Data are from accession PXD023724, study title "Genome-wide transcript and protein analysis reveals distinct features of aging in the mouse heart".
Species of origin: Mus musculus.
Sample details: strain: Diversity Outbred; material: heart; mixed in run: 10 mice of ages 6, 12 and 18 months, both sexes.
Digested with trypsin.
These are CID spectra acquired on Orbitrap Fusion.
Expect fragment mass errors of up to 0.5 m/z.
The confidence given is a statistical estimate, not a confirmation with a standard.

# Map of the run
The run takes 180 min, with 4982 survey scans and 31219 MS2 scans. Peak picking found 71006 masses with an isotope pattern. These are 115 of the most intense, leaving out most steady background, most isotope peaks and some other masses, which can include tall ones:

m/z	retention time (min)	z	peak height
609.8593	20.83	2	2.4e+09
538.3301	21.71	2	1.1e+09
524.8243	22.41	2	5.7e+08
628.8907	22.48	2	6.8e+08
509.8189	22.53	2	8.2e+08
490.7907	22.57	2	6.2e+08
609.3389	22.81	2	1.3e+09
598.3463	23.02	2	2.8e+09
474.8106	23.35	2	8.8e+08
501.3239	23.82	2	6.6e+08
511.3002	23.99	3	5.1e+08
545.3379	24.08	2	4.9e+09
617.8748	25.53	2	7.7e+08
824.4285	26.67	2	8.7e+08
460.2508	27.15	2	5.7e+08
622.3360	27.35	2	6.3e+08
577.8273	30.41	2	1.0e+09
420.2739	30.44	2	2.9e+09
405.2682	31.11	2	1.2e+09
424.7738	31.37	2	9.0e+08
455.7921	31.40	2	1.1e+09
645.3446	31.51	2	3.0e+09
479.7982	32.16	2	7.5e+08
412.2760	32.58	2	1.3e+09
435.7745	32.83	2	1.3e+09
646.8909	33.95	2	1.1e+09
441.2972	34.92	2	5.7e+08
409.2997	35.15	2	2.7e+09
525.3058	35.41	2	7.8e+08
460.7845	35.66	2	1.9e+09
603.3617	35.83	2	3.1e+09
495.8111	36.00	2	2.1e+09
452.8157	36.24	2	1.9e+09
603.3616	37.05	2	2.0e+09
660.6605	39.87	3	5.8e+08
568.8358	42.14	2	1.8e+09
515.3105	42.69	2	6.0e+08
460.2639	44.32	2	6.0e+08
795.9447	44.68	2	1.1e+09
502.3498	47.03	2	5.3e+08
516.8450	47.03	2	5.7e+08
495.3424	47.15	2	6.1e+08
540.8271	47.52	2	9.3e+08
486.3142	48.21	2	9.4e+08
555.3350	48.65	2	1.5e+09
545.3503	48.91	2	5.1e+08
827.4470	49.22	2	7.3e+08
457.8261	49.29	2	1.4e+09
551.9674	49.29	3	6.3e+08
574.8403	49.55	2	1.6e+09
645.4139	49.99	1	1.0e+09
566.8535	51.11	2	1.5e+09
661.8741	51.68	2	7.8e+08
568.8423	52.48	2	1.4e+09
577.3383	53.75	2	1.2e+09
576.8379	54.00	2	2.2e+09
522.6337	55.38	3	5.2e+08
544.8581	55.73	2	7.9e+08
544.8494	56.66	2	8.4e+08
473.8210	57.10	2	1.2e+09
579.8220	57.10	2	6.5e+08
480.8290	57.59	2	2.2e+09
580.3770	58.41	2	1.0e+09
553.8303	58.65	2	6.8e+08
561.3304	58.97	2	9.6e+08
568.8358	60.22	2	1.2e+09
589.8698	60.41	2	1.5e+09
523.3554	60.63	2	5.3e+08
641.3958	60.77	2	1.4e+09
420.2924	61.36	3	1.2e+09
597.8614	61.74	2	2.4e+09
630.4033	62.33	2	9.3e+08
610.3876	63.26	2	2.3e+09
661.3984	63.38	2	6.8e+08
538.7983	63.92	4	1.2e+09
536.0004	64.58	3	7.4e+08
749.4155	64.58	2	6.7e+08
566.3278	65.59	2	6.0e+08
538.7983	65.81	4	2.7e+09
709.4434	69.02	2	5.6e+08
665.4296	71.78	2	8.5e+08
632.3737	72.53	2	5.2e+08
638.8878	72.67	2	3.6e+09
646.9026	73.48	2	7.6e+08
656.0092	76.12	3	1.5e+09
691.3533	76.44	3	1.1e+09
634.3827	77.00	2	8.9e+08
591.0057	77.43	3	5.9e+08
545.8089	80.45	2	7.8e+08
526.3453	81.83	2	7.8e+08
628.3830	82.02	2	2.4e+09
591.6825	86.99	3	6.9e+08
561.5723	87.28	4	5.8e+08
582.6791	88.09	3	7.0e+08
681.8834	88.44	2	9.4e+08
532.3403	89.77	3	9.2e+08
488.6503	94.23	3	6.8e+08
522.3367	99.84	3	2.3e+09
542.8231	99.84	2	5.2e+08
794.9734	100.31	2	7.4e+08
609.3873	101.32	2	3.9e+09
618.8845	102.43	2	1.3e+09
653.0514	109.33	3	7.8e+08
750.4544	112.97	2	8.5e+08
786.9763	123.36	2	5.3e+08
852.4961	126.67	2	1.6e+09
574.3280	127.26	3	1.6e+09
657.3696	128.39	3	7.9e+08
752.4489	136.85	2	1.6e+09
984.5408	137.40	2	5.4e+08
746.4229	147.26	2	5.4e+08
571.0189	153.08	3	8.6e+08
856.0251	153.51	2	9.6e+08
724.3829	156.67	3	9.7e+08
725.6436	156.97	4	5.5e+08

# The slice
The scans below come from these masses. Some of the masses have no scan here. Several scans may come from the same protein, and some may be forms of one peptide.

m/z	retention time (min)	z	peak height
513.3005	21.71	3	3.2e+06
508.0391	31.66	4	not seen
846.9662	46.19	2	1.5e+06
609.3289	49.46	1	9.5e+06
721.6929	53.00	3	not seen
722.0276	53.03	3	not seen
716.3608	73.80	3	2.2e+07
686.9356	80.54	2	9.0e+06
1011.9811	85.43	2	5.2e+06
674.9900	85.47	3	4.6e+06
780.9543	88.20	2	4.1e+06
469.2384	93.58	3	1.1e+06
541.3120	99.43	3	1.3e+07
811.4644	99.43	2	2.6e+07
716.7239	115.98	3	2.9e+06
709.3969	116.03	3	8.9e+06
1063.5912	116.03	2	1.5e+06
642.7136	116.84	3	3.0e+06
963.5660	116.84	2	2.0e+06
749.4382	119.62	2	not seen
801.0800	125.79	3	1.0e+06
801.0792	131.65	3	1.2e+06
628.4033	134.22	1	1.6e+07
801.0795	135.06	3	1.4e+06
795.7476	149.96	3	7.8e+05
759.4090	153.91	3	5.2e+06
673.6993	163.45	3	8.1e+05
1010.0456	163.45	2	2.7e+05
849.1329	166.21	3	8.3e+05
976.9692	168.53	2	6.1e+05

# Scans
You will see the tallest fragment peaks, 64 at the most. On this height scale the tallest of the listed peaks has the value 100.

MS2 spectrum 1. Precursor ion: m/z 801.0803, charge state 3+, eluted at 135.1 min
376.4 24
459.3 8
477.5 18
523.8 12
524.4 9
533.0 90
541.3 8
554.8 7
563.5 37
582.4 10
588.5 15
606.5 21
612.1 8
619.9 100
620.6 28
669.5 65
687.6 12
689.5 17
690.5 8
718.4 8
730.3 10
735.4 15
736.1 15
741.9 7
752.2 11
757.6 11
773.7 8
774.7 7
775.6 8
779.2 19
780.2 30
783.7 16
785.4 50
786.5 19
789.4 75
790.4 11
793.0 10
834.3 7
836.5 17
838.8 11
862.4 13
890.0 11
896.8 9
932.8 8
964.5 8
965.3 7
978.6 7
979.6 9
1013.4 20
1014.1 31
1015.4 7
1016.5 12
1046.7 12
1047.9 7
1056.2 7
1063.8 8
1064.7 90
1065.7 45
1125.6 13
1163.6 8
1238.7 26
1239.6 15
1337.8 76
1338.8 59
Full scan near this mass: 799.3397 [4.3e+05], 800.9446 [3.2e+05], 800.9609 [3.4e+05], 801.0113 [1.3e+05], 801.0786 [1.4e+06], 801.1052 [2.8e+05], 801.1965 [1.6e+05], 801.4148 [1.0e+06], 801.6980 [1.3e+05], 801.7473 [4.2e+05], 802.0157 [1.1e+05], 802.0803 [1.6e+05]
Peptide: [TMT6plex]-LMM[Oxidation]NNEFIVPMTEETK[TMT6plex]
Reliability: 70%
Other possibilities: [TMT6plex]-LM[Oxidation]MNNEFIVPMTEETK[TMT6plex] (prob. 25%)
Too few site-determining ions to place the modification firmly.
Assignments (best match): 376.4 = y1 +K[TMT6plex], 477.5 = y2 +T, 606.5 = y3 +E, 836.5 = y5 +TE, 1064.7 = y7 +PM, 533.0 = y7(2+), 1163.6 = y8 +V, 582.4 = y8(2+), 964.5 = y14(2+), 978.6 = b6, 1125.6 = b7 +F, 563.5 = b7(2+), 1238.7 = b8 +I, 619.9 = b8(2+), 1337.8 = b9 +V, 669.5 = b9(2+), 783.7 = b11(2+) +PM, 588.5 = y3-18, 1046.7 = y7-18, 735.4 = b4 or y4, 1065.7 = y7 M+1, 1239.6 = b8 M+1, 1338.8 = b9 M+1

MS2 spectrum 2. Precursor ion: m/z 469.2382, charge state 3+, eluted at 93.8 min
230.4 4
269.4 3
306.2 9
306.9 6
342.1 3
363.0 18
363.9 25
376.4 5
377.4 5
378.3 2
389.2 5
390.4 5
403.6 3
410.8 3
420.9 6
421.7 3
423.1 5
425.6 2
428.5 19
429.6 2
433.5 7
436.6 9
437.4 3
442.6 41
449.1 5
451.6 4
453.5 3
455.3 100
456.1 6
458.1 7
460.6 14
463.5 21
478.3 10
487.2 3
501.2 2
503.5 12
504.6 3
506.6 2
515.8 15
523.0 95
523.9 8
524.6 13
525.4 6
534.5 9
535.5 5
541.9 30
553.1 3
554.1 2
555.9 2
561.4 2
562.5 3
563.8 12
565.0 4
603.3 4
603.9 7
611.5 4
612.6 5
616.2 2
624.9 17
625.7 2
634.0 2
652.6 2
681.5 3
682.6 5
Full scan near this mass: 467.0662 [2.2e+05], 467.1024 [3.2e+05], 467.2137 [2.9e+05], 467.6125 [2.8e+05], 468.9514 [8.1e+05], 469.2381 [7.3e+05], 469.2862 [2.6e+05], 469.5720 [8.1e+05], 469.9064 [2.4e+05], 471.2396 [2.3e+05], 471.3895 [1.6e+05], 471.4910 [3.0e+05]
Peptide: none found

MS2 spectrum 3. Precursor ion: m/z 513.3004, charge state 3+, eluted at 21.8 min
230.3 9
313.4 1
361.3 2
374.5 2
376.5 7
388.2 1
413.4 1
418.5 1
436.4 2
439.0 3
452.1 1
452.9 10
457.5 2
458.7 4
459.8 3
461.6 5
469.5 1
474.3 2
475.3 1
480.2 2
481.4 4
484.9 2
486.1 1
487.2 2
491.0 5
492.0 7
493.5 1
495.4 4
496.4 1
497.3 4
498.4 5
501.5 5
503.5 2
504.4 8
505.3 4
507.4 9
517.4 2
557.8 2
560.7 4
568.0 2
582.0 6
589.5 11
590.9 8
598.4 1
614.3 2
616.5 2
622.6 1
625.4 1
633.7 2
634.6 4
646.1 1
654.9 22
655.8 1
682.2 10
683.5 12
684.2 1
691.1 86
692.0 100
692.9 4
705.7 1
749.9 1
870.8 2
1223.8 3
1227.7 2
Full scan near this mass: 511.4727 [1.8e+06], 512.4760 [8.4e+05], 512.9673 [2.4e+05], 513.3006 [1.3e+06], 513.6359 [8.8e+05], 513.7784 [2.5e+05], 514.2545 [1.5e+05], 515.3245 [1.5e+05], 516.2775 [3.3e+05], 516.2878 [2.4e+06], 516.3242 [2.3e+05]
Peptide: [TMT6plex]-MGK[TMT6plex]EEEK[TMT6plex]
Reliability: 90%
Assignments: 376.5 = y1 +K[TMT6plex], 634.6 = y3 +EE, 589.5 = y6(2+) +GK[TMT6plex]E, 452.9 = b4(2+), 582.0 = b6(2+) +EE, 507.4 = p-18(3+)

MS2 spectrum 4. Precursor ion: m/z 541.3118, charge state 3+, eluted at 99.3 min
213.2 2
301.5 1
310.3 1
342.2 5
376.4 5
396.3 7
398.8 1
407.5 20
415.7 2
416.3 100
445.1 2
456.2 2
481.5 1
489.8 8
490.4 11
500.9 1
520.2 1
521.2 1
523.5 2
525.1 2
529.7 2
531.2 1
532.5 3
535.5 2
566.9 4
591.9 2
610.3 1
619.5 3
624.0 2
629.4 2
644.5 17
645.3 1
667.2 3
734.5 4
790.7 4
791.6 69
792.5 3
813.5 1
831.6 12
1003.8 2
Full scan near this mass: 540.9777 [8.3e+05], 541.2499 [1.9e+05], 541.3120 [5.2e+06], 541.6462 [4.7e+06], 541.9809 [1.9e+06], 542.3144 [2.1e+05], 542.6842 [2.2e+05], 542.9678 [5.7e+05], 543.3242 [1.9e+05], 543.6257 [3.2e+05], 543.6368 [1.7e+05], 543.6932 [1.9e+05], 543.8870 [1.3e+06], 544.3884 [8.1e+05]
Peptide: [TMT6plex]-SITLFPDENK[TMT6plex]
Reliability: 99%
Assignments: 376.4 = y1 +K[TMT6plex], 490.4 = y2 +N, 619.5 = y3 +E, 734.5 = y4 +D, 831.6 = y5 +P, 416.3 = y5(2+), 489.8 = y6(2+) +F, 644.5 = b4, 791.6 = b5 +F, 396.3 = b5(2+), 566.9 = b8(2+) +PDE, 407.5 = y5-18(2+), 645.3 = b4 M+1, 792.5 = b5 M+1

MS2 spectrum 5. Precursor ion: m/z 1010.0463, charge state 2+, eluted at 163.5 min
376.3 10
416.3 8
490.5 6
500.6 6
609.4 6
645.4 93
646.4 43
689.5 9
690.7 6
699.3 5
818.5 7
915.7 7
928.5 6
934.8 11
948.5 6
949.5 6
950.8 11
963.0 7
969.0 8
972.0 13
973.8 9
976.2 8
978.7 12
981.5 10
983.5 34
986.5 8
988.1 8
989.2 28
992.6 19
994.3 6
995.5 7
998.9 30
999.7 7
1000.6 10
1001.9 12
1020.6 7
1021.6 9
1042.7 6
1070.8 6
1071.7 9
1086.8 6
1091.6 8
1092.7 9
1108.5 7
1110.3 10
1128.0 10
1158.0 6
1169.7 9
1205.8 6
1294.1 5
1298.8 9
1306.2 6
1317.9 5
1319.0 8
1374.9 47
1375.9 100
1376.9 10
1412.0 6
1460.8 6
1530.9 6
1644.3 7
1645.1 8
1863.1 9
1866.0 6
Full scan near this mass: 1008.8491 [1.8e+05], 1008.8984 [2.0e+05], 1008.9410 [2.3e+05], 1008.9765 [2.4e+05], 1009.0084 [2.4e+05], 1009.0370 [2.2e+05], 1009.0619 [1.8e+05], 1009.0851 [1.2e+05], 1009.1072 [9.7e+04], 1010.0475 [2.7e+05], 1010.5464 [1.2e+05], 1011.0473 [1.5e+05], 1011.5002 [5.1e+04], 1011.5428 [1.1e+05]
Peptide: [TMT6plex]-GEGGN[Deamidated]GLLAAMEEAIK[TMT6plex]
Reliability: 98%
Assignments: 376.3 = y1 +K[TMT6plex], 689.5 = y4 +EAI, 818.5 = y5 +E, 949.5 = y6 +M, 1020.6 = y7 +A, 1091.6 = y8 +A, 1317.9 = y10 +LL, 1374.9 = y11 +G, 416.3 = b2 +[TMT6plex]-GE, 645.4 = b5 +GGN[Deamidated], 928.5 = b8 +GLL, 1070.8 = b10 +AA, 1530.9 = b14, 981.5 = b9-18, 1042.7 = a10, 646.4 = b5 M+1

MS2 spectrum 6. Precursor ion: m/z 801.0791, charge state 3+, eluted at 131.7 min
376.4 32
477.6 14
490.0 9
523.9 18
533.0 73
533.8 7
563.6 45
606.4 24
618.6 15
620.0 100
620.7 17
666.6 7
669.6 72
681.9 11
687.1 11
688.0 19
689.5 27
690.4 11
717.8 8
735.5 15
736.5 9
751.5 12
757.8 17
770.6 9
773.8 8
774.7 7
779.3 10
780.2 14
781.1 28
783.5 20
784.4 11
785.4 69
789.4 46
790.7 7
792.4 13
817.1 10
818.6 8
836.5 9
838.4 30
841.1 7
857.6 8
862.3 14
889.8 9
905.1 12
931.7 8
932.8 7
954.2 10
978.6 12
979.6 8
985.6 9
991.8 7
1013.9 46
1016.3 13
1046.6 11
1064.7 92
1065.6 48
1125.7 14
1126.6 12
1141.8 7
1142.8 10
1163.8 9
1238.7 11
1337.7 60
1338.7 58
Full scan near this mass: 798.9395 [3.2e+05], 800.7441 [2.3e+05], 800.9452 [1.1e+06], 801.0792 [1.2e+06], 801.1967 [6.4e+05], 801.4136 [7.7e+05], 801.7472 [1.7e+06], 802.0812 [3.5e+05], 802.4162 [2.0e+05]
Peptide: [TMT6plex]-LMM[Oxidation]NNEFIVPMTEETK[TMT6plex]
Reliability: 55%
Other possibilities: [TMT6plex]-LM[Oxidation]MNNEFIVPMTEETK[TMT6plex] (prob. 45%)
Too few site-determining ions to place the modification firmly.
Assignments (best match): 376.4 = y1 +K[TMT6plex], 477.6 = y2 +T, 606.4 = y3 +E, 836.5 = y5 +TE, 1064.7 = y7 +PM, 533.0 = y7(2+), 1163.8 = y8 +V, 978.6 = b6, 490.0 = b6(2+), 1125.7 = b7 +F, 563.6 = b7(2+), 1238.7 = b8 +I, 620.0 = b8(2+), 1337.7 = b9 +V, 669.6 = b9(2+), 717.8 = b10(2+) +P, 783.5 = b11(2+) +M, 1013.9 = b15(2+), 818.6 = y5-18, 1046.6 = y7-18, 954.2 = b14-18(2+), 735.5 = y4 or b4, 979.6 = b6 M+1, 1065.6 = y7 M+1, 1126.6 = b7 M+1, 1338.7 = b9 M+1

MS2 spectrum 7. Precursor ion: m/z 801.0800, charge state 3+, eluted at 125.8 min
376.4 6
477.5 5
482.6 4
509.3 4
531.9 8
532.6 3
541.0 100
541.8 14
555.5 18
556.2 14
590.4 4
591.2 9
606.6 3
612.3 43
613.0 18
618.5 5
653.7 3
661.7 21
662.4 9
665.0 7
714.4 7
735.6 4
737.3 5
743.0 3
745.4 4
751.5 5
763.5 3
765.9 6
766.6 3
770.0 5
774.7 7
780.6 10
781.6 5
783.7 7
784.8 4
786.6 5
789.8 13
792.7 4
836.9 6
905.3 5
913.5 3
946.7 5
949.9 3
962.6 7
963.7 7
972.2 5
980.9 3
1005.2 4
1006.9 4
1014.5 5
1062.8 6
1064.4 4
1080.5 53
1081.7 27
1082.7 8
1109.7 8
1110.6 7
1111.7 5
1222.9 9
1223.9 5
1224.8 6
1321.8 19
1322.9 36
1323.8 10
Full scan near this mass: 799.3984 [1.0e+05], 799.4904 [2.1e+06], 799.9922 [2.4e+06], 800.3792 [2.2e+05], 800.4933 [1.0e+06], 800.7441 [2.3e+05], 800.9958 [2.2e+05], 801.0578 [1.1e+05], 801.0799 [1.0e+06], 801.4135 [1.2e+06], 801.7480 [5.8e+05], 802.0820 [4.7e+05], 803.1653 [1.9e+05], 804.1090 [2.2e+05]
Peptide: [TMT6plex]-LMMNNEFIVPM[Oxidation]TEETK[TMT6plex]
Reliability: 99%
Assignments: 376.4 = y1 +K[TMT6plex], 477.5 = y2 +T, 606.6 = y3 +E, 735.6 = y4 +E, 1080.5 = y7 +PM[Oxidation]T, 541.0 = y7(2+), 590.4 = y8(2+) +V, 962.6 = b6, 1109.7 = b7 +F, 555.5 = b7(2+), 1222.9 = b8 +I, 612.3 = b8(2+), 1321.8 = b9 +V, 661.7 = b9(2+), 783.7 = b11(2+) +PM[Oxidation], 1062.8 = y7-18, 1081.7 = y7 M+1, 1110.6 = b7 M+1, 1223.9 = b8 M+1

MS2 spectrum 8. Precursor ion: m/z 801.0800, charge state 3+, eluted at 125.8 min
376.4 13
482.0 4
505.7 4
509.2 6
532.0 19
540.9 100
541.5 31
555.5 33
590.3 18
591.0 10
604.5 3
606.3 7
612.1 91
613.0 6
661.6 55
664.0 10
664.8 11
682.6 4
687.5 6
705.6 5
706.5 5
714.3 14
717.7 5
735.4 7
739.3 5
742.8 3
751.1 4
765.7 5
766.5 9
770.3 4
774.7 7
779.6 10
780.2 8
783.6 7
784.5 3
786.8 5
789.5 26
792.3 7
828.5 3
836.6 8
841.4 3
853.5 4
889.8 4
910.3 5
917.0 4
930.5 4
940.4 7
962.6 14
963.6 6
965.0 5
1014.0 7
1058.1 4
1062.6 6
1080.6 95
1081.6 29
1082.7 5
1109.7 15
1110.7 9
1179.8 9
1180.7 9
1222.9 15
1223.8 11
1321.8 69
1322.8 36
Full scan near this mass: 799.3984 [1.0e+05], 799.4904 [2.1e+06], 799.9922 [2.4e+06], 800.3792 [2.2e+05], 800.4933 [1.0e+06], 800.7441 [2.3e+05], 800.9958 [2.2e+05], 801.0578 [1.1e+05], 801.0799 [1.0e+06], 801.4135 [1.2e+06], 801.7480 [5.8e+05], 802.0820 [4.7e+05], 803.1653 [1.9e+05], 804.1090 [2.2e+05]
Same precursor as scan 7 and at about the same time. The peaks in common include that scan's b9, b9(2+), b11(2+), y1, y4, y7, y7(2+) and y8(2+).
Peptide: [TMT6plex]-LMMNNEFIVPM[Oxidation]TEETK[TMT6plex]
Reliability: 99%
Assignments: 376.4 = y1 +K[TMT6plex], 735.4 = y4 +EET, 836.6 = y5 +T, 1080.6 = y7 +PM[Oxidation], 540.9 = y7(2+), 1179.8 = y8 +V, 590.3 = y8(2+), 962.6 = b6, 1109.7 = b7 +F, 555.5 = b7(2+), 1222.9 = b8 +I, 612.1 = b8(2+), 1321.8 = b9 +V, 661.6 = b9(2+), 783.6 = b11(2+) +PM[Oxidation], 1062.6 = y7-18, 963.6 = b6 M+1, 1081.6 = y7 M+1, 1110.7 = b7 M+1, 1223.8 = b8 M+1, 1322.8 = b9 M+1

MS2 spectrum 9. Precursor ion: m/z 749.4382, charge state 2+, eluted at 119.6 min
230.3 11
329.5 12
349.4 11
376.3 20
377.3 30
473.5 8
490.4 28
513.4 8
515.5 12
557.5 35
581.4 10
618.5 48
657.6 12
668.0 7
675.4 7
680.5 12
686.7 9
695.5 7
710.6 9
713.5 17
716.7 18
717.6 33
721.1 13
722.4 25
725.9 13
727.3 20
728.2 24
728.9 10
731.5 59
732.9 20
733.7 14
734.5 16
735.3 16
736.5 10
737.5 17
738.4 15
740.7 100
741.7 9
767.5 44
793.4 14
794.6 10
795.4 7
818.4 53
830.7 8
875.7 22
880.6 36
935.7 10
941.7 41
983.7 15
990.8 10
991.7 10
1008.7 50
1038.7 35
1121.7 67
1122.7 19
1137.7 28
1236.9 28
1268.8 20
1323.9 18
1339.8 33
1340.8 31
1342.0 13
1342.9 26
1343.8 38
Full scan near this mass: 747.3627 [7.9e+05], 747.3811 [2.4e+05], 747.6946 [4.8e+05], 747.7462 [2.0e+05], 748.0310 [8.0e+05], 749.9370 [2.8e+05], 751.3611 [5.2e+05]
Peptide: [TMT6plex]-FLQISGYVVSR
Reliability: 99%
Assignments: 680.5 = y6, 767.5 = y7 +S, 880.6 = y8 +I, 1008.7 = y9 +Q, 1121.7 = y10 +L, 377.3 = b1 +[TMT6plex]-F, 490.4 = b2 +L, 618.5 = b3 +Q, 731.5 = b4 +I, 875.7 = b6 +SG, 1038.7 = b7 +Y, 1137.7 = b8 +V, 1236.9 = b9 +V, 1323.9 = b10 +S, 713.5 = b4-18, 349.4 = a1, 740.7 = p-18(2+), 1122.7 = y10 M+1

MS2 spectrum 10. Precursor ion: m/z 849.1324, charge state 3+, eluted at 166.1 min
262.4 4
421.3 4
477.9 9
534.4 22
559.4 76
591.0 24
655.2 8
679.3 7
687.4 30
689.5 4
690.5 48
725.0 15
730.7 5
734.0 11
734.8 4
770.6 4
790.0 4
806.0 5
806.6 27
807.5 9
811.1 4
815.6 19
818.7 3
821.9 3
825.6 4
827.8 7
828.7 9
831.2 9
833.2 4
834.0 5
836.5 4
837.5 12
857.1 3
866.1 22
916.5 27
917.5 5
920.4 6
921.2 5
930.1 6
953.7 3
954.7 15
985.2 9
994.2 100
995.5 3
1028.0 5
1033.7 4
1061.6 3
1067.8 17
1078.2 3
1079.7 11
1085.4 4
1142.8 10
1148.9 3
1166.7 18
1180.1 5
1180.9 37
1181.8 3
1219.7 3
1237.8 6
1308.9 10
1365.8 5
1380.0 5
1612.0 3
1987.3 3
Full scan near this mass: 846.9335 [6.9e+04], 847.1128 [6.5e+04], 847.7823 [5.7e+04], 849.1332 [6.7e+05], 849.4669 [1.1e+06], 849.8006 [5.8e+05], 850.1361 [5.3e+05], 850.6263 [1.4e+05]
Peptide: [TMT6plex]-ALAGIDALLIQASYTQQPAESR
Reliability: 99%
Assignments: 262.4 = y2 +SR, 559.4 = y5 +PAE, 687.4 = y6 +Q, 916.5 = y8 +TQ, 1079.7 = y9 +Y, 1166.7 = y10 +S, 1237.8 = y11 +A, 1365.8 = y12 +Q, 770.6 = b6, 421.3 = b7(2+) +A, 954.7 = b8 +L, 477.9 = b8(2+), 1067.8 = b9 +L, 534.4 = b9(2+), 1180.9 = b10 +I, 591.0 = b10(2+), 1308.9 = b11 +Q, 655.2 = b11(2+), 1380.0 = b12 +A, 690.5 = b12(2+), 734.0 = b13(2+) +S, 866.1 = b15(2+) +YT, 930.1 = b16(2+) +Q, 1987.3 = b17 +Q, 994.2 = b17(2+), 1078.2 = b19(2+) +PA, 1142.8 = b20(2+) +E, 1061.6 = y9-18, 1219.7 = y11-18, 725.0 = b13-18(2+), 1612.0 = b14-18, 806.6 = b14-18(2+), 857.1 = b15-18(2+), 985.2 = b17-18(2+), 1033.7 = b18-18(2+), 815.6 = b14(2+) or y7, 917.5 = y8 M+1, 1181.8 = b10 M+1

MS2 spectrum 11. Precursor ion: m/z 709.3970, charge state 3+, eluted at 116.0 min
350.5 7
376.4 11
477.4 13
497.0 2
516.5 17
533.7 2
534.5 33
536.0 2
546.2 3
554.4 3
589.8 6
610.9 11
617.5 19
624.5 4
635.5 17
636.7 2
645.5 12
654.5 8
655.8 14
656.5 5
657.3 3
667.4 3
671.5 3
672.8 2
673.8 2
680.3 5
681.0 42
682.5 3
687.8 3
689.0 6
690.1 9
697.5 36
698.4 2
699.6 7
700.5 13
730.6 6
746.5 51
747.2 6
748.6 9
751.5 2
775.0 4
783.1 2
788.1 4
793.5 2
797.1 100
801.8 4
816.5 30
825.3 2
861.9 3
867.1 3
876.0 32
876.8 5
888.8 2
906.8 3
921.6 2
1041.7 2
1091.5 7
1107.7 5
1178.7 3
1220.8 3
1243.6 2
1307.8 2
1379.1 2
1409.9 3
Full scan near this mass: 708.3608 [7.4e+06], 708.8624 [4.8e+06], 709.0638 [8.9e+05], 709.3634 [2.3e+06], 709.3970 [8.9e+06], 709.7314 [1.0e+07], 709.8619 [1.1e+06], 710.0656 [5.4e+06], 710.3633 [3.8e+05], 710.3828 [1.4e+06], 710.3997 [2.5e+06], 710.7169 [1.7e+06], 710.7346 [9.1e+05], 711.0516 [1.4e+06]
Peptide: [TMT6plex]-EVFSTQADLSAITGTK[TMT6plex]
Reliability: 99%
Assignments: 376.4 = y1 +K[TMT6plex], 477.4 = y2 +T, 534.5 = y3 +G, 635.5 = y4 +T, 748.6 = y5 +I, 906.8 = y7 +SA, 667.4 = y11(2+), 793.5 = b5, 921.6 = b6 +Q, 1107.7 = b8 +AD, 554.4 = b8(2+), 1220.8 = b9 +L, 610.9 = b9(2+), 1307.8 = b10 +S, 654.5 = b10(2+), 690.1 = b11(2+) +A, 746.5 = b12(2+) +I, 797.1 = b13(2+) +T, 876.0 = b15(2+) +GT, 516.5 = y3-18, 617.5 = y4-18, 730.6 = y5-18, 645.5 = b10-18(2+), 681.0 = b11-18(2+), 788.1 = b13-18(2+), 816.5 = b14-18(2+), 867.1 = b15-18(2+)

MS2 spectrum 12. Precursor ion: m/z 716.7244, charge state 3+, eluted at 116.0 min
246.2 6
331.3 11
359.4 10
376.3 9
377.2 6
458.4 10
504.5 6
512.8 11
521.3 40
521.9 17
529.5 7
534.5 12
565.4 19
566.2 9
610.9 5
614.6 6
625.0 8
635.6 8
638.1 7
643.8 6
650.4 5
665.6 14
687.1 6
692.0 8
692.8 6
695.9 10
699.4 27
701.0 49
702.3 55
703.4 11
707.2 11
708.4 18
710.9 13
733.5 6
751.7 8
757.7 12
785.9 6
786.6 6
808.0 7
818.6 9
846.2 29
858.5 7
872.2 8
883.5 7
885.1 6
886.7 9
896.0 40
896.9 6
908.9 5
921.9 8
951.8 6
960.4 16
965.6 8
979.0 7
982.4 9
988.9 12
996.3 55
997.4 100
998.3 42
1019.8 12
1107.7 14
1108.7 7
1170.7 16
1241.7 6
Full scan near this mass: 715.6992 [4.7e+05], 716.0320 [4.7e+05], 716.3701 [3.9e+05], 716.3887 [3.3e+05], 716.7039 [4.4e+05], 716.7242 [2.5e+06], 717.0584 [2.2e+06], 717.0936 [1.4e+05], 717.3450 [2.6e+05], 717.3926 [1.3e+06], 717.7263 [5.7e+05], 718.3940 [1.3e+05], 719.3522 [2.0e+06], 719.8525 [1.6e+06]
Compared with scan 11, this peptide measures about 21.98 Da heavier. The peaks in common include scan 11's y1, y3 and y4. Moved by the same mass, divided by the ion's charge: that scan's b8(2+) to 565.4, b10(2+) to 665.6, b11(2+) to 701.0, b12(2+) to 757.7, b13(2+) to 808.0.
Peptide: [TMT6plex]-EVFSTQADLSAITGTK[TMT6plex] and a sodium ion in place of a proton (+21.982 Da), position not fixed by the fragments
Reliability: 90%
Assignments: 376.3 = y1 +K[TMT6plex], 534.5 = y3 +GT, 635.6 = y4 +T, 1019.8 = y8, 614.6 = y10(2+) +AD[Cation:Na], 846.2 = y14(2+), 896.0 = y15(2+) +V, 458.4 = b2 +[TMT6plex]-EV, 565.4 = b8(2+), 665.6 = b10(2+) +LS, 701.0 = b11(2+) +A, 757.7 = b12(2+) +I, 808.0 = b13(2+) +T, 692.0 = b11-18(2+), 331.3 = a1, 359.4 = b1 or y1-17, 886.7 = y15-18(2+) or b15(2+), 710.9 = p-18(3+)

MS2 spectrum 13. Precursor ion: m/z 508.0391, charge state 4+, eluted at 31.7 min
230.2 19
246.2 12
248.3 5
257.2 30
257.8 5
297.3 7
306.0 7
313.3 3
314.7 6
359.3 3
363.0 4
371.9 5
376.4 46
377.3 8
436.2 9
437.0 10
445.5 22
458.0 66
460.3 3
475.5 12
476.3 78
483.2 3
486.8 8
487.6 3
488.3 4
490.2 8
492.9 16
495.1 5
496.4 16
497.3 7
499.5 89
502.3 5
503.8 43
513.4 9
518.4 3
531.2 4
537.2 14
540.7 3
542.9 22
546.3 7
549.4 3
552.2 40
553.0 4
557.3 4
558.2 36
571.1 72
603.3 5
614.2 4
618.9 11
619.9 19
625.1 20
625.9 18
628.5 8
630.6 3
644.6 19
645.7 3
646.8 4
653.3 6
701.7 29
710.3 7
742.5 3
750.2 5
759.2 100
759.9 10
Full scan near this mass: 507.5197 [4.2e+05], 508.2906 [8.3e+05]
Peptide: [TMT6plex]-ETPK[TMT6plex]PEFNN[Deamidated]HK[TMT6plex]
Reliability: 90%
Other possibilities: [TMT6plex]-ETPK[TMT6plex]PEFN[Deamidated]NHK[TMT6plex] (prob. 10%)
Too few site-determining ions to place the modification firmly.
Assignments (best match): 376.4 = y1 +K[TMT6plex], 513.4 = y2 +H, 257.2 = y2(2+), 628.5 = y3 +N[Deamidated], 742.5 = y4 +N, 445.5 = y5(2+) +F, 558.2 = y7(2+) +PE, 460.3 = b2 +[TMT6plex]-ET, 557.3 = b3 +P, 458.0 = b4(2+) +K[TMT6plex], 571.1 = b6(2+) +PE, 644.6 = b7(2+) +F, 701.7 = b8(2+) +N, 759.2 = b9(2+) +N[Deamidated], 552.2 = b10(3+) +H, 496.4 = y2-17, 503.8 = p-18(4+), 377.3 = y1 M+1

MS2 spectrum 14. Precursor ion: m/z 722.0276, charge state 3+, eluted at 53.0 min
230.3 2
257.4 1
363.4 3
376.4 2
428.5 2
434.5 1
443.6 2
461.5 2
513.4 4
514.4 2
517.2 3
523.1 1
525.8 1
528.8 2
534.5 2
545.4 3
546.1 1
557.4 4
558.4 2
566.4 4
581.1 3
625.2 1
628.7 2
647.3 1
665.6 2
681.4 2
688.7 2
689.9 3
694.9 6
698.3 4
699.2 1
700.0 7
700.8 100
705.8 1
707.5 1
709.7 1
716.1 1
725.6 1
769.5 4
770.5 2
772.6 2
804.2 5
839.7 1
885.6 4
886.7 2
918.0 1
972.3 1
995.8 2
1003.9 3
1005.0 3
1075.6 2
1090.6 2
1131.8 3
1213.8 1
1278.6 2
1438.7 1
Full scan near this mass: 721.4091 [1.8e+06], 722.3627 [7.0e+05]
Peptide: [TMT6plex]-VVEPDM[Oxidation]SAGFC[Carbamidomethyl]PDHK[TMT6plex] picked at isotope +1
Reliability: 95%
Assignments: 513.4 = y2 +HK[TMT6plex], 628.7 = y3 +D, 363.4 = y4(2+) +P, 885.6 = y5 +C[Carbamidomethyl], 517.2 = y6(2+) +F, 545.4 = y7(2+) +G, 581.1 = y8(2+) +A, 804.2 = y12(2+), 428.5 = b2 +[TMT6plex]-VV, 557.4 = b3 +E, 769.5 = b5 +PD, 1131.8 = b9, 566.4 = b9(2+), 1278.6 = b10 +F, 1438.7 = b11 +C[Carbamidomethyl], 770.5 = b5 M+1, 886.7 = y5 M+1

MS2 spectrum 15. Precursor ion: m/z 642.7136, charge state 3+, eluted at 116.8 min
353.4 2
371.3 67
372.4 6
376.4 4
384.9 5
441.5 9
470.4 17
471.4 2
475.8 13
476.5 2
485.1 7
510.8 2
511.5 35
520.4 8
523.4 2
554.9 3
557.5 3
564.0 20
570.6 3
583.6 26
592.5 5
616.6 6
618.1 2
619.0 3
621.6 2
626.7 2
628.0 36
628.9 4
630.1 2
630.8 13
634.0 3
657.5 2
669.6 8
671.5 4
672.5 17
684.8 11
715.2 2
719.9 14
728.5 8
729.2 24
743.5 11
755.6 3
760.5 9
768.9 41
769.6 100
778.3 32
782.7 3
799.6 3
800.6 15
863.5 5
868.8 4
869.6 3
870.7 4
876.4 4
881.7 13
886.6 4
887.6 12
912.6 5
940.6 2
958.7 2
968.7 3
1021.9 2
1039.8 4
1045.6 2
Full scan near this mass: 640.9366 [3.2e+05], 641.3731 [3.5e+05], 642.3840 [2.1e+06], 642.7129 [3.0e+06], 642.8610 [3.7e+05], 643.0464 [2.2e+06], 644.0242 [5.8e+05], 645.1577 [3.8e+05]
Peptide: [TMT6plex]-IQVVVLSASGAN[Deamidated]SVPVR
Reliability: 85%
Other possibilities: none of these (prob. 15%)
Assignments: 371.3 = y3 +PVR, 470.4 = y4 +V, 557.5 = y5 +S, 672.5 = y6 +N[Deamidated], 743.5 = y7 +A, 800.6 = y8 +G, 887.6 = y9 +S, 958.7 = y10 +A, 1045.6 = y11 +S, 523.4 = y11(2+), 728.5 = y15(2+), 570.6 = b3 +[TMT6plex]-IQV, 669.6 = b4 +V, 881.7 = b6 +VL, 441.5 = b6(2+), 968.7 = b7 +S, 1039.8 = b8 +A, 520.4 = b8(2+), 564.0 = b9(2+) +S, 592.5 = b10(2+) +G, 628.0 = b11(2+) +A, 729.2 = b13(2+) +N[Deamidated]S, 778.3 = b14(2+) +V, 869.6 = y9-18, 511.5 = b8-18(2+), 583.6 = b10-18(2+), 769.6 = b14-18(2+)

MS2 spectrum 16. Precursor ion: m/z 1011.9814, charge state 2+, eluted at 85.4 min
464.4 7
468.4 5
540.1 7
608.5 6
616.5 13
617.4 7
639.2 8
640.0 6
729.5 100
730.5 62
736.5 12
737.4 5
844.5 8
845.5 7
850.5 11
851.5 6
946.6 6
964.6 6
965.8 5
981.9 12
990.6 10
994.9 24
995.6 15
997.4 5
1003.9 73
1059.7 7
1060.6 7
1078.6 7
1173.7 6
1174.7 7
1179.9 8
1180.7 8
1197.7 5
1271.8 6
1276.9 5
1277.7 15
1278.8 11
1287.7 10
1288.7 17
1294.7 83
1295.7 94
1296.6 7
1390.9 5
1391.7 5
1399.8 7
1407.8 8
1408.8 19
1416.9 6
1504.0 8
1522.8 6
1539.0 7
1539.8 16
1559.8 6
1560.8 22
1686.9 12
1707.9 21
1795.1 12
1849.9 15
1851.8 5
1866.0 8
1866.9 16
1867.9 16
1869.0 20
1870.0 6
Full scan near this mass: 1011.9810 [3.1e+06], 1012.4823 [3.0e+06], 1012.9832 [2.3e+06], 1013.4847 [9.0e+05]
Peptide: [TMT6plex]-SFGSQNNNTDIMFYR
Reliability: 99%
Assignments: 616.5 = y4, 729.5 = y5 +I, 844.5 = y6 +D, 1059.7 = y8 +NT, 1173.7 = y9 +N, 1287.7 = y10 +N, 1559.8 = y13 +GSQ, 464.4 = b2 +[TMT6plex]-SF, 608.5 = b4 +GS, 736.5 = b5 +Q, 850.5 = b6 +N, 964.6 = b7 +N, 1078.6 = b8 +N, 1294.7 = b10 +TD, 1407.8 = b11 +I, 468.4 = y3-17, 946.6 = b7-18, 1060.6 = b8-18, 1277.7 = b10-17, 1390.9 = b11-17, 1003.9 = p-17(2+), 730.5 = y5 M+1, 737.4 = b5 M+1, 851.5 = b6 M+1, 1278.8 = b10-17 M+1, 1391.7 = b11-17 M+1

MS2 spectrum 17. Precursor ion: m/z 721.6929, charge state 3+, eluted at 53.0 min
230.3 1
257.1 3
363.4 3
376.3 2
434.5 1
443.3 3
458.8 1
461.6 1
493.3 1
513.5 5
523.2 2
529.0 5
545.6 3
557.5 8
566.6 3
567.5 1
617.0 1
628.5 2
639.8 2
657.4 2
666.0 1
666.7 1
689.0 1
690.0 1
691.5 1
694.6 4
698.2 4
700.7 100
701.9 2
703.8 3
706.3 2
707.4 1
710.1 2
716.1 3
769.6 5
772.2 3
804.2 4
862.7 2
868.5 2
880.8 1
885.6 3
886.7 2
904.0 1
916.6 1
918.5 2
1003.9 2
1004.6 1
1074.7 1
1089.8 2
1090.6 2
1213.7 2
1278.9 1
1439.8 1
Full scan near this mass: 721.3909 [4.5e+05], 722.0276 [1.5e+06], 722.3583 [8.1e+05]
Peptide: [TMT6plex]-VVEPDM[Oxidation]SAGFC[Carbamidomethyl]PDHK[TMT6plex]
Reliability: 99%
Assignments: 513.5 = y2 +HK[TMT6plex], 363.4 = y4(2+) +PD, 885.6 = y5 +C[Carbamidomethyl], 443.3 = y5(2+), 545.6 = y7(2+) +GF, 698.2 = y10(2+) +M[Oxidation]SA, 804.2 = y12(2+) +PD, 557.5 = b3 +[TMT6plex]-VVE, 769.6 = b5 +PD, 1074.7 = b8 +M[Oxidation]SA, 566.6 = b9(2+) +G, 529.0 = b8-18(2+), 716.1 = p-18(3+), 886.7 = y5 M+1

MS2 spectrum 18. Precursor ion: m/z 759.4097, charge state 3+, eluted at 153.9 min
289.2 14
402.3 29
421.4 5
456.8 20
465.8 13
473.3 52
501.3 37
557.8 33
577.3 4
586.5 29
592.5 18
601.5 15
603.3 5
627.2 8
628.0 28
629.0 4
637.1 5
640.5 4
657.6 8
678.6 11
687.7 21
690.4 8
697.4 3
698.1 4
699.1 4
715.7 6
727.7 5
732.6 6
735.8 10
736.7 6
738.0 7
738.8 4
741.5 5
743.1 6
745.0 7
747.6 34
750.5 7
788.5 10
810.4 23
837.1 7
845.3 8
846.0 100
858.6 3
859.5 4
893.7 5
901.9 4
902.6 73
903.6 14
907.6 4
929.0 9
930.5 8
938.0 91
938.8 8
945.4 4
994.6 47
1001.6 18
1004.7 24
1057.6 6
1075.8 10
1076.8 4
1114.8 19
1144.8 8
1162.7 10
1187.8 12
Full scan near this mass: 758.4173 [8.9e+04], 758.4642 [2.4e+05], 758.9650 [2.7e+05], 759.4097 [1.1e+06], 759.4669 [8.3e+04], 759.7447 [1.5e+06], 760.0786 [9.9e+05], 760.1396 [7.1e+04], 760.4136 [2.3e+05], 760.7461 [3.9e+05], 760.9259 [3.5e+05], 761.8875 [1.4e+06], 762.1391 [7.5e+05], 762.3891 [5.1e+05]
Peptide: [TMT6plex]-AAASLDTAALSATDMALALNR
Reliability: 99%
Assignments: 289.2 = y2 +NR, 402.3 = y3 +L, 473.3 = y4 +A, 586.5 = y5 +L, 657.6 = y6 +A, 788.5 = y7 +M, 903.6 = y8 +D, 1004.7 = y9 +T, 1162.7 = y11 +SA, 859.5 = b7, 930.5 = b8 +A, 465.8 = b8(2+), 1001.6 = b9 +A, 1114.8 = b10 +L, 557.8 = b10(2+), 601.5 = b11(2+) +S, 637.1 = b12(2+) +A, 687.7 = b13(2+) +T, 745.0 = b14(2+) +D, 810.4 = b15(2+) +M, 846.0 = b16(2+) +A, 902.6 = b17(2+) +L, 938.0 = b18(2+) +A, 994.6 = b19(2+) +L, 640.5 = y6-17, 1057.6 = y10-18, 592.5 = b11-18(2+), 628.0 = b12-18(2+), 678.6 = b13-18(2+), 837.1 = b16-18(2+), 893.7 = b17-18(2+), 929.0 = b18-18(2+)

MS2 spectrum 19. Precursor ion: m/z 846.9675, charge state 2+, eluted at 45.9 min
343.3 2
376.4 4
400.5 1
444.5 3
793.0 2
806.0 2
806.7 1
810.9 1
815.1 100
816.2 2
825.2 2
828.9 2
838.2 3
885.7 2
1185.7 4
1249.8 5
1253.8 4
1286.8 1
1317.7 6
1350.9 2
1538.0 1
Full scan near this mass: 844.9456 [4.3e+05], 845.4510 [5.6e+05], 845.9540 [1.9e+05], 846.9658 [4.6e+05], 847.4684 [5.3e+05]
Peptide: [TMT6plex]-LTPSQEAM[Oxidation]VDK[TMT6plex]
Reliability: 90%
Assignments: 376.4 = y1 +K[TMT6plex], 1249.8 = y9, 1350.9 = y10 +T, 343.3 = b1 +[TMT6plex]-L, 444.5 = b2 +T, 885.7 = b6, 1317.7 = b10, 1185.7 = b9-17, 838.2 = p-18(2+)

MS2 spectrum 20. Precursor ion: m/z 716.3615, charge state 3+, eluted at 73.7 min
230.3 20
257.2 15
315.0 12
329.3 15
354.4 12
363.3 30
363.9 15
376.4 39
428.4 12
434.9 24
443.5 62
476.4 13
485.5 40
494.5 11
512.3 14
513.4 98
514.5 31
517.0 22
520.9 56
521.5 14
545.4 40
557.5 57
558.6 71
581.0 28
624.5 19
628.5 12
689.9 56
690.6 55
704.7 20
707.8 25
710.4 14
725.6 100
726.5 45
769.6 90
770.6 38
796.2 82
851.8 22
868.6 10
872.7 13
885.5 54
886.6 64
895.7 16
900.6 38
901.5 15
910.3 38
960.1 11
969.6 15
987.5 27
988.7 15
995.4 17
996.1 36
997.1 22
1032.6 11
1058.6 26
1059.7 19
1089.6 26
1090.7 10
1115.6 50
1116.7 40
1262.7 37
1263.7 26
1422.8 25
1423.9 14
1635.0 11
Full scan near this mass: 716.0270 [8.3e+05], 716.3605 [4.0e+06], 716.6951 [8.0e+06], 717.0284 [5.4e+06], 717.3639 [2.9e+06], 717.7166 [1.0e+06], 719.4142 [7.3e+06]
Against scan 17, the neutral mass is about 15.99 Da lighter. Recurring here: that scan's b3, b5, y2, y4(2+), y5, y5(2+) and y7(2+). Moved by the same mass, divided by the ion's charge: scan 17's b8 to 1058.6, b9(2+) to 558.6, y10(2+) to 689.9, y12(2+) to 796.2.
Peptide: [TMT6plex]-VVEPDMSAGFC[Carbamidomethyl]PDHK[TMT6plex]
Reliability: 99%
Assignments: 376.4 = y1 +K[TMT6plex], 513.4 = y2 +H, 257.2 = y2(2+), 628.5 = y3 +D, 315.0 = y3(2+), 725.6 = y4 +P, 363.3 = y4(2+), 885.5 = y5 +C[Carbamidomethyl], 443.5 = y5(2+), 1032.6 = y6 +F, 517.0 = y6(2+), 1089.6 = y7 +G, 545.4 = y7(2+), 581.0 = y8(2+) +A, 624.5 = y9(2+) +S, 689.9 = y10(2+) +M, 796.2 = y12(2+) +PD, 910.3 = y14(2+) +VE, 329.3 = b1 +[TMT6plex]-V, 428.4 = b2 +V, 557.5 = b3 +E, 769.6 = b5 +PD, 900.6 = b6 +M, 987.5 = b7 +S, 494.5 = b7(2+), 1058.6 = b8 +A, 1115.6 = b9 +G, 558.6 = b9(2+), 1262.7 = b10 +F, 1422.8 = b11 +C[Carbamidomethyl], 886.6 = b14(2+) +PDH, 868.6 = y5-17, 969.6 = b7-18, 485.5 = b7-18(2+), 520.9 = b8-18(2+), 710.4 = p-18(3+), 514.5 = y2 M+1, 726.5 = y4 M+1, 770.6 = b5 M+1, 901.5 = b6 M+1, 988.7 = b7 M+1, 1059.7 = b8 M+1, 1090.7 = y7 M+1, 1116.7 = b9 M+1, 1263.7 = b10 M+1, 1423.9 = b11 M+1

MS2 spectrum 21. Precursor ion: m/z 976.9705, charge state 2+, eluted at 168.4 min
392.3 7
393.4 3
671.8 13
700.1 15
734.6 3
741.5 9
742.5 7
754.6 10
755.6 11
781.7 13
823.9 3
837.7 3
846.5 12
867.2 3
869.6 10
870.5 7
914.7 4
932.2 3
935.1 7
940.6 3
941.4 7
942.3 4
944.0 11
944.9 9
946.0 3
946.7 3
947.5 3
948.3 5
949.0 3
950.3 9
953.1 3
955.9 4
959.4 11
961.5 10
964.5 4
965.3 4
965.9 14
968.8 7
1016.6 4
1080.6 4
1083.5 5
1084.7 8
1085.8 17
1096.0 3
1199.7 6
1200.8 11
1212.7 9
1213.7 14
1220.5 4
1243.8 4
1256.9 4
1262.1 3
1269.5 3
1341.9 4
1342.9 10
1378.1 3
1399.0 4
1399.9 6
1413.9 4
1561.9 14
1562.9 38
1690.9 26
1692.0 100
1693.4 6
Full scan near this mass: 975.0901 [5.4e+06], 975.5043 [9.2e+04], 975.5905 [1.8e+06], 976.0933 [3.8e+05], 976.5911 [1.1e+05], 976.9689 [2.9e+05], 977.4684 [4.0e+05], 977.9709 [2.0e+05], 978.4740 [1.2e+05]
Peptide: [TMT6plex]-YFTIC[Carbamidomethyl]GLQEGYEPF
Reliability: 99%
Assignments: 392.3 = y3 +EPF, 741.5 = y6 +EGY, 869.6 = y7 +Q, 1199.7 = y10 +C[Carbamidomethyl]GL, 393.4 = b1 +[TMT6plex]-Y, 754.6 = b4 +FTI, 914.7 = b5 +C[Carbamidomethyl], 1084.7 = b7 +GL, 1212.7 = b8 +Q, 1341.9 = b9 +E, 1561.9 = b11 +GY, 1690.9 = b12 +E, 964.5 = y8-18, 870.5 = y7 M+1

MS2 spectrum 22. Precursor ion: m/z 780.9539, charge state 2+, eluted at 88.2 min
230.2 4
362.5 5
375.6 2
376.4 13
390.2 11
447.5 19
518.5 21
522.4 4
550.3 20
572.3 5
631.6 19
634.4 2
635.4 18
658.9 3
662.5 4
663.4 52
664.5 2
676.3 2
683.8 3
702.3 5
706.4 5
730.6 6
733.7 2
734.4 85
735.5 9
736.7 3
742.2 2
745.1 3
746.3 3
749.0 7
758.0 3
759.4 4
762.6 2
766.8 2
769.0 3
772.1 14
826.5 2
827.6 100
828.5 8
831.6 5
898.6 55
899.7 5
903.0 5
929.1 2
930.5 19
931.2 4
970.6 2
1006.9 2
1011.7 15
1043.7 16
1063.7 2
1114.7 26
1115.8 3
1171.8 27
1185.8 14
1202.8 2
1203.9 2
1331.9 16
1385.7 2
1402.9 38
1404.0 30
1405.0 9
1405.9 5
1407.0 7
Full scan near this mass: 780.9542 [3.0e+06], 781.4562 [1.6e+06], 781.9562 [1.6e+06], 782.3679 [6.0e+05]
Peptide: [TMT6plex]-C[Carbamidomethyl]C[Carbamidomethyl]IAPVLAAK[TMT6plex]
Reliability: 99%
Assignments: 376.4 = y1 +K[TMT6plex], 447.5 = y2 +A, 518.5 = y3 +A, 631.6 = y4 +L, 730.6 = y5 +V, 827.6 = y6 +P, 898.6 = y7 +A, 1011.7 = y8 +I, 1171.8 = y9 +C[Carbamidomethyl], 390.2 = b1 +[TMT6plex]-C[Carbamidomethyl], 550.3 = b2 +C[Carbamidomethyl], 663.4 = b3 +I, 734.4 = b4 +A, 831.6 = b5 +P, 930.5 = b6 +V, 1043.7 = b7 +L, 1114.7 = b8 +A, 1185.8 = b9 +A, 522.4 = a2, 635.4 = a3, 706.4 = a4, 772.1 = p-18(2+), 664.5 = b3 M+1, 735.5 = b4 M+1, 828.5 = y6 M+1, 899.7 = y7 M+1, 1115.8 = b8 M+1

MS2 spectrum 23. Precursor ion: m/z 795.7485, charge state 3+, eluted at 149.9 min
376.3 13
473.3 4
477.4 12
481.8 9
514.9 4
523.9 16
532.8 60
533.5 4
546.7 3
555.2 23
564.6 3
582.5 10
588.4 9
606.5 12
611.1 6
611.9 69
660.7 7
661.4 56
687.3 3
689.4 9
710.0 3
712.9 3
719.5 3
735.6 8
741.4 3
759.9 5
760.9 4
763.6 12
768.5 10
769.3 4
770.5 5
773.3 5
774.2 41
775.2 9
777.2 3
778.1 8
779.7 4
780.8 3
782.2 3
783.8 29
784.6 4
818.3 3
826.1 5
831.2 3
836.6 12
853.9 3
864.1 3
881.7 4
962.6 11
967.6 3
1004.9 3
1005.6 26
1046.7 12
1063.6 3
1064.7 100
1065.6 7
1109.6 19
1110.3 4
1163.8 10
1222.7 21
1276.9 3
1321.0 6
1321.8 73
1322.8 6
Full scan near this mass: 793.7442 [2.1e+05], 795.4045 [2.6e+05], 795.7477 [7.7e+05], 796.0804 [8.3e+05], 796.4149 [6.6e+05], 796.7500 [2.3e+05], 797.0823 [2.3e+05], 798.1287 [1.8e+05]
Against scan 7, the neutral mass is about 15.99 Da lighter. Recurring here: that scan's b8, b8(2+), b9, b9(2+), y1, y2, y3 and y4. Moved by the same mass, divided by the ion's charge: scan 7's y7 to 1064.7, y7(2+) to 532.8, y8(2+) to 582.5.
Peptide: [TMT6plex]-LMMNNEFIVPMTEETK[TMT6plex]
Reliability: 99%
Assignments: 376.3 = y1 +K[TMT6plex], 477.4 = y2 +T, 606.5 = y3 +E, 735.6 = y4 +E, 836.6 = y5 +T, 967.6 = y6 +M, 1064.7 = y7 +P, 532.8 = y7(2+), 1163.8 = y8 +V, 582.5 = y8(2+), 1276.9 = y9 +I, 777.2 = y11(2+) +EF, 719.5 = b4, 962.6 = b6 +NE, 481.8 = b6(2+), 1109.6 = b7 +F, 1222.7 = b8 +I, 611.9 = b8(2+), 1321.8 = b9 +V, 661.4 = b9(2+), 710.0 = b10(2+) +P, 1005.6 = b15(2+), 1046.7 = y7-18, 588.4 = y3-18 or b3-17, 1065.6 = y7 M+1, 1322.8 = b9 M+1

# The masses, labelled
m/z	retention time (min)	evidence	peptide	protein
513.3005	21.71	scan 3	[TMT6plex]-MGK[TMT6plex]EEEK[TMT6plex]	Ryr2
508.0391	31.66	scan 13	[TMT6plex]-ETPK[TMT6plex]PEFNN[Deamidated]HK[TMT6plex] (site uncertain)	Ryr2
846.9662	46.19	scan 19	[TMT6plex]-LTPSQEAM[Oxidation]VDK[TMT6plex]	Ryr2
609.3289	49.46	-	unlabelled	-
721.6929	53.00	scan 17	[TMT6plex]-VVEPDM[Oxidation]SAGFC[Carbamidomethyl]PDHK[TMT6plex]	Ryr2
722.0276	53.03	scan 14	[TMT6plex]-VVEPDM[Oxidation]SAGFC[Carbamidomethyl]PDHK[TMT6plex] picked at isotope +1	Ryr2
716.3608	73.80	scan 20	[TMT6plex]-VVEPDMSAGFC[Carbamidomethyl]PDHK[TMT6plex]	Ryr2
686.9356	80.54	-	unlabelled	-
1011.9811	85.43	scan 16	[TMT6plex]-SFGSQNNNTDIMFYR	Ryr2
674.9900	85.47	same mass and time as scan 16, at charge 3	[TMT6plex]-SFGSQNNNTDIMFYR	Ryr2
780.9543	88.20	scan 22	[TMT6plex]-C[Carbamidomethyl]C[Carbamidomethyl]IAPVLAAK[TMT6plex]	Gatd3
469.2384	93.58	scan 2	unlabelled	-
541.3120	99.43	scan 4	[TMT6plex]-SITLFPDENK[TMT6plex]	Ryr2
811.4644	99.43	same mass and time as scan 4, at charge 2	[TMT6plex]-SITLFPDENK[TMT6plex]	Ryr2
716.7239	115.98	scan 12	[TMT6plex]-EVFSTQADLSAITGTK[TMT6plex], carrying a sodium ion in place of a proton (+21.982 Da) at an undetermined site	Serpina3n (or a close relative)
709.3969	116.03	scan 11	[TMT6plex]-EVFSTQADLSAITGTK[TMT6plex]	Serpina3n (or a close relative)
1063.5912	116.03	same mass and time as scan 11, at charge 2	[TMT6plex]-EVFSTQADLSAITGTK[TMT6plex]	Serpina3n (or a close relative)
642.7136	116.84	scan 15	[TMT6plex]-IQVVVLSASGAN[Deamidated]SVPVR	Hspg2
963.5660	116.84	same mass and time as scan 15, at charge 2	[TMT6plex]-IQVVVLSASGAN[Deamidated]SVPVR	Hspg2
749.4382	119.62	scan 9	[TMT6plex]-FLQISGYVVSR	Ryr2
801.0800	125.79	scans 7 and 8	[TMT6plex]-LMMNNEFIVPM[Oxidation]TEETK[TMT6plex]	Ryr2
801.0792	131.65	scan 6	[TMT6plex]-LMM[Oxidation]NNEFIVPMTEETK[TMT6plex] (site uncertain)	Ryr2
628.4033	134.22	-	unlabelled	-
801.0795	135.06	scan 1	[TMT6plex]-LMM[Oxidation]NNEFIVPMTEETK[TMT6plex] (site uncertain)	Ryr2
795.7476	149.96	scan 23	[TMT6plex]-LMMNNEFIVPMTEETK[TMT6plex]	Ryr2
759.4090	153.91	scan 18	[TMT6plex]-AAASLDTAALSATDMALALNR	Ryr2
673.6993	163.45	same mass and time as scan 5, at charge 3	[TMT6plex]-GEGGN[Deamidated]GLLAAMEEAIK[TMT6plex]	Ryr2
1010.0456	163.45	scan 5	[TMT6plex]-GEGGN[Deamidated]GLLAAMEEAIK[TMT6plex]	Ryr2
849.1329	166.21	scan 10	[TMT6plex]-ALAGIDALLIQASYTQQPAESR	Hspg2
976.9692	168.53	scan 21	[TMT6plex]-YFTIC[Carbamidomethyl]GLQEGYEPF	Ryr2

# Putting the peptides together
- Scans 1, 3, 4, 5, 6, 7, 8, 9, 13, 14, 16, 17, 18, 19, 20, 21 and 23: 11 peptides of Ryanodine receptor 2 (Ryr2, E9Q401). These scans cover residues 988-998, 1226-1239, 1289-1303, 1364-1374, 1720-1745, 2133-2139, 2336-2351, 2450-2464, 2497-2517 and 2894-2904 of its 4966 residues.
- Scans 10 and 15: 2 peptides of Basement membrane-specific heparan sulfate proteoglycan core protein (Hspg2, E9PZ16). These scans cover residues 1080-1101 and 2037-2053 of its 4383 residues.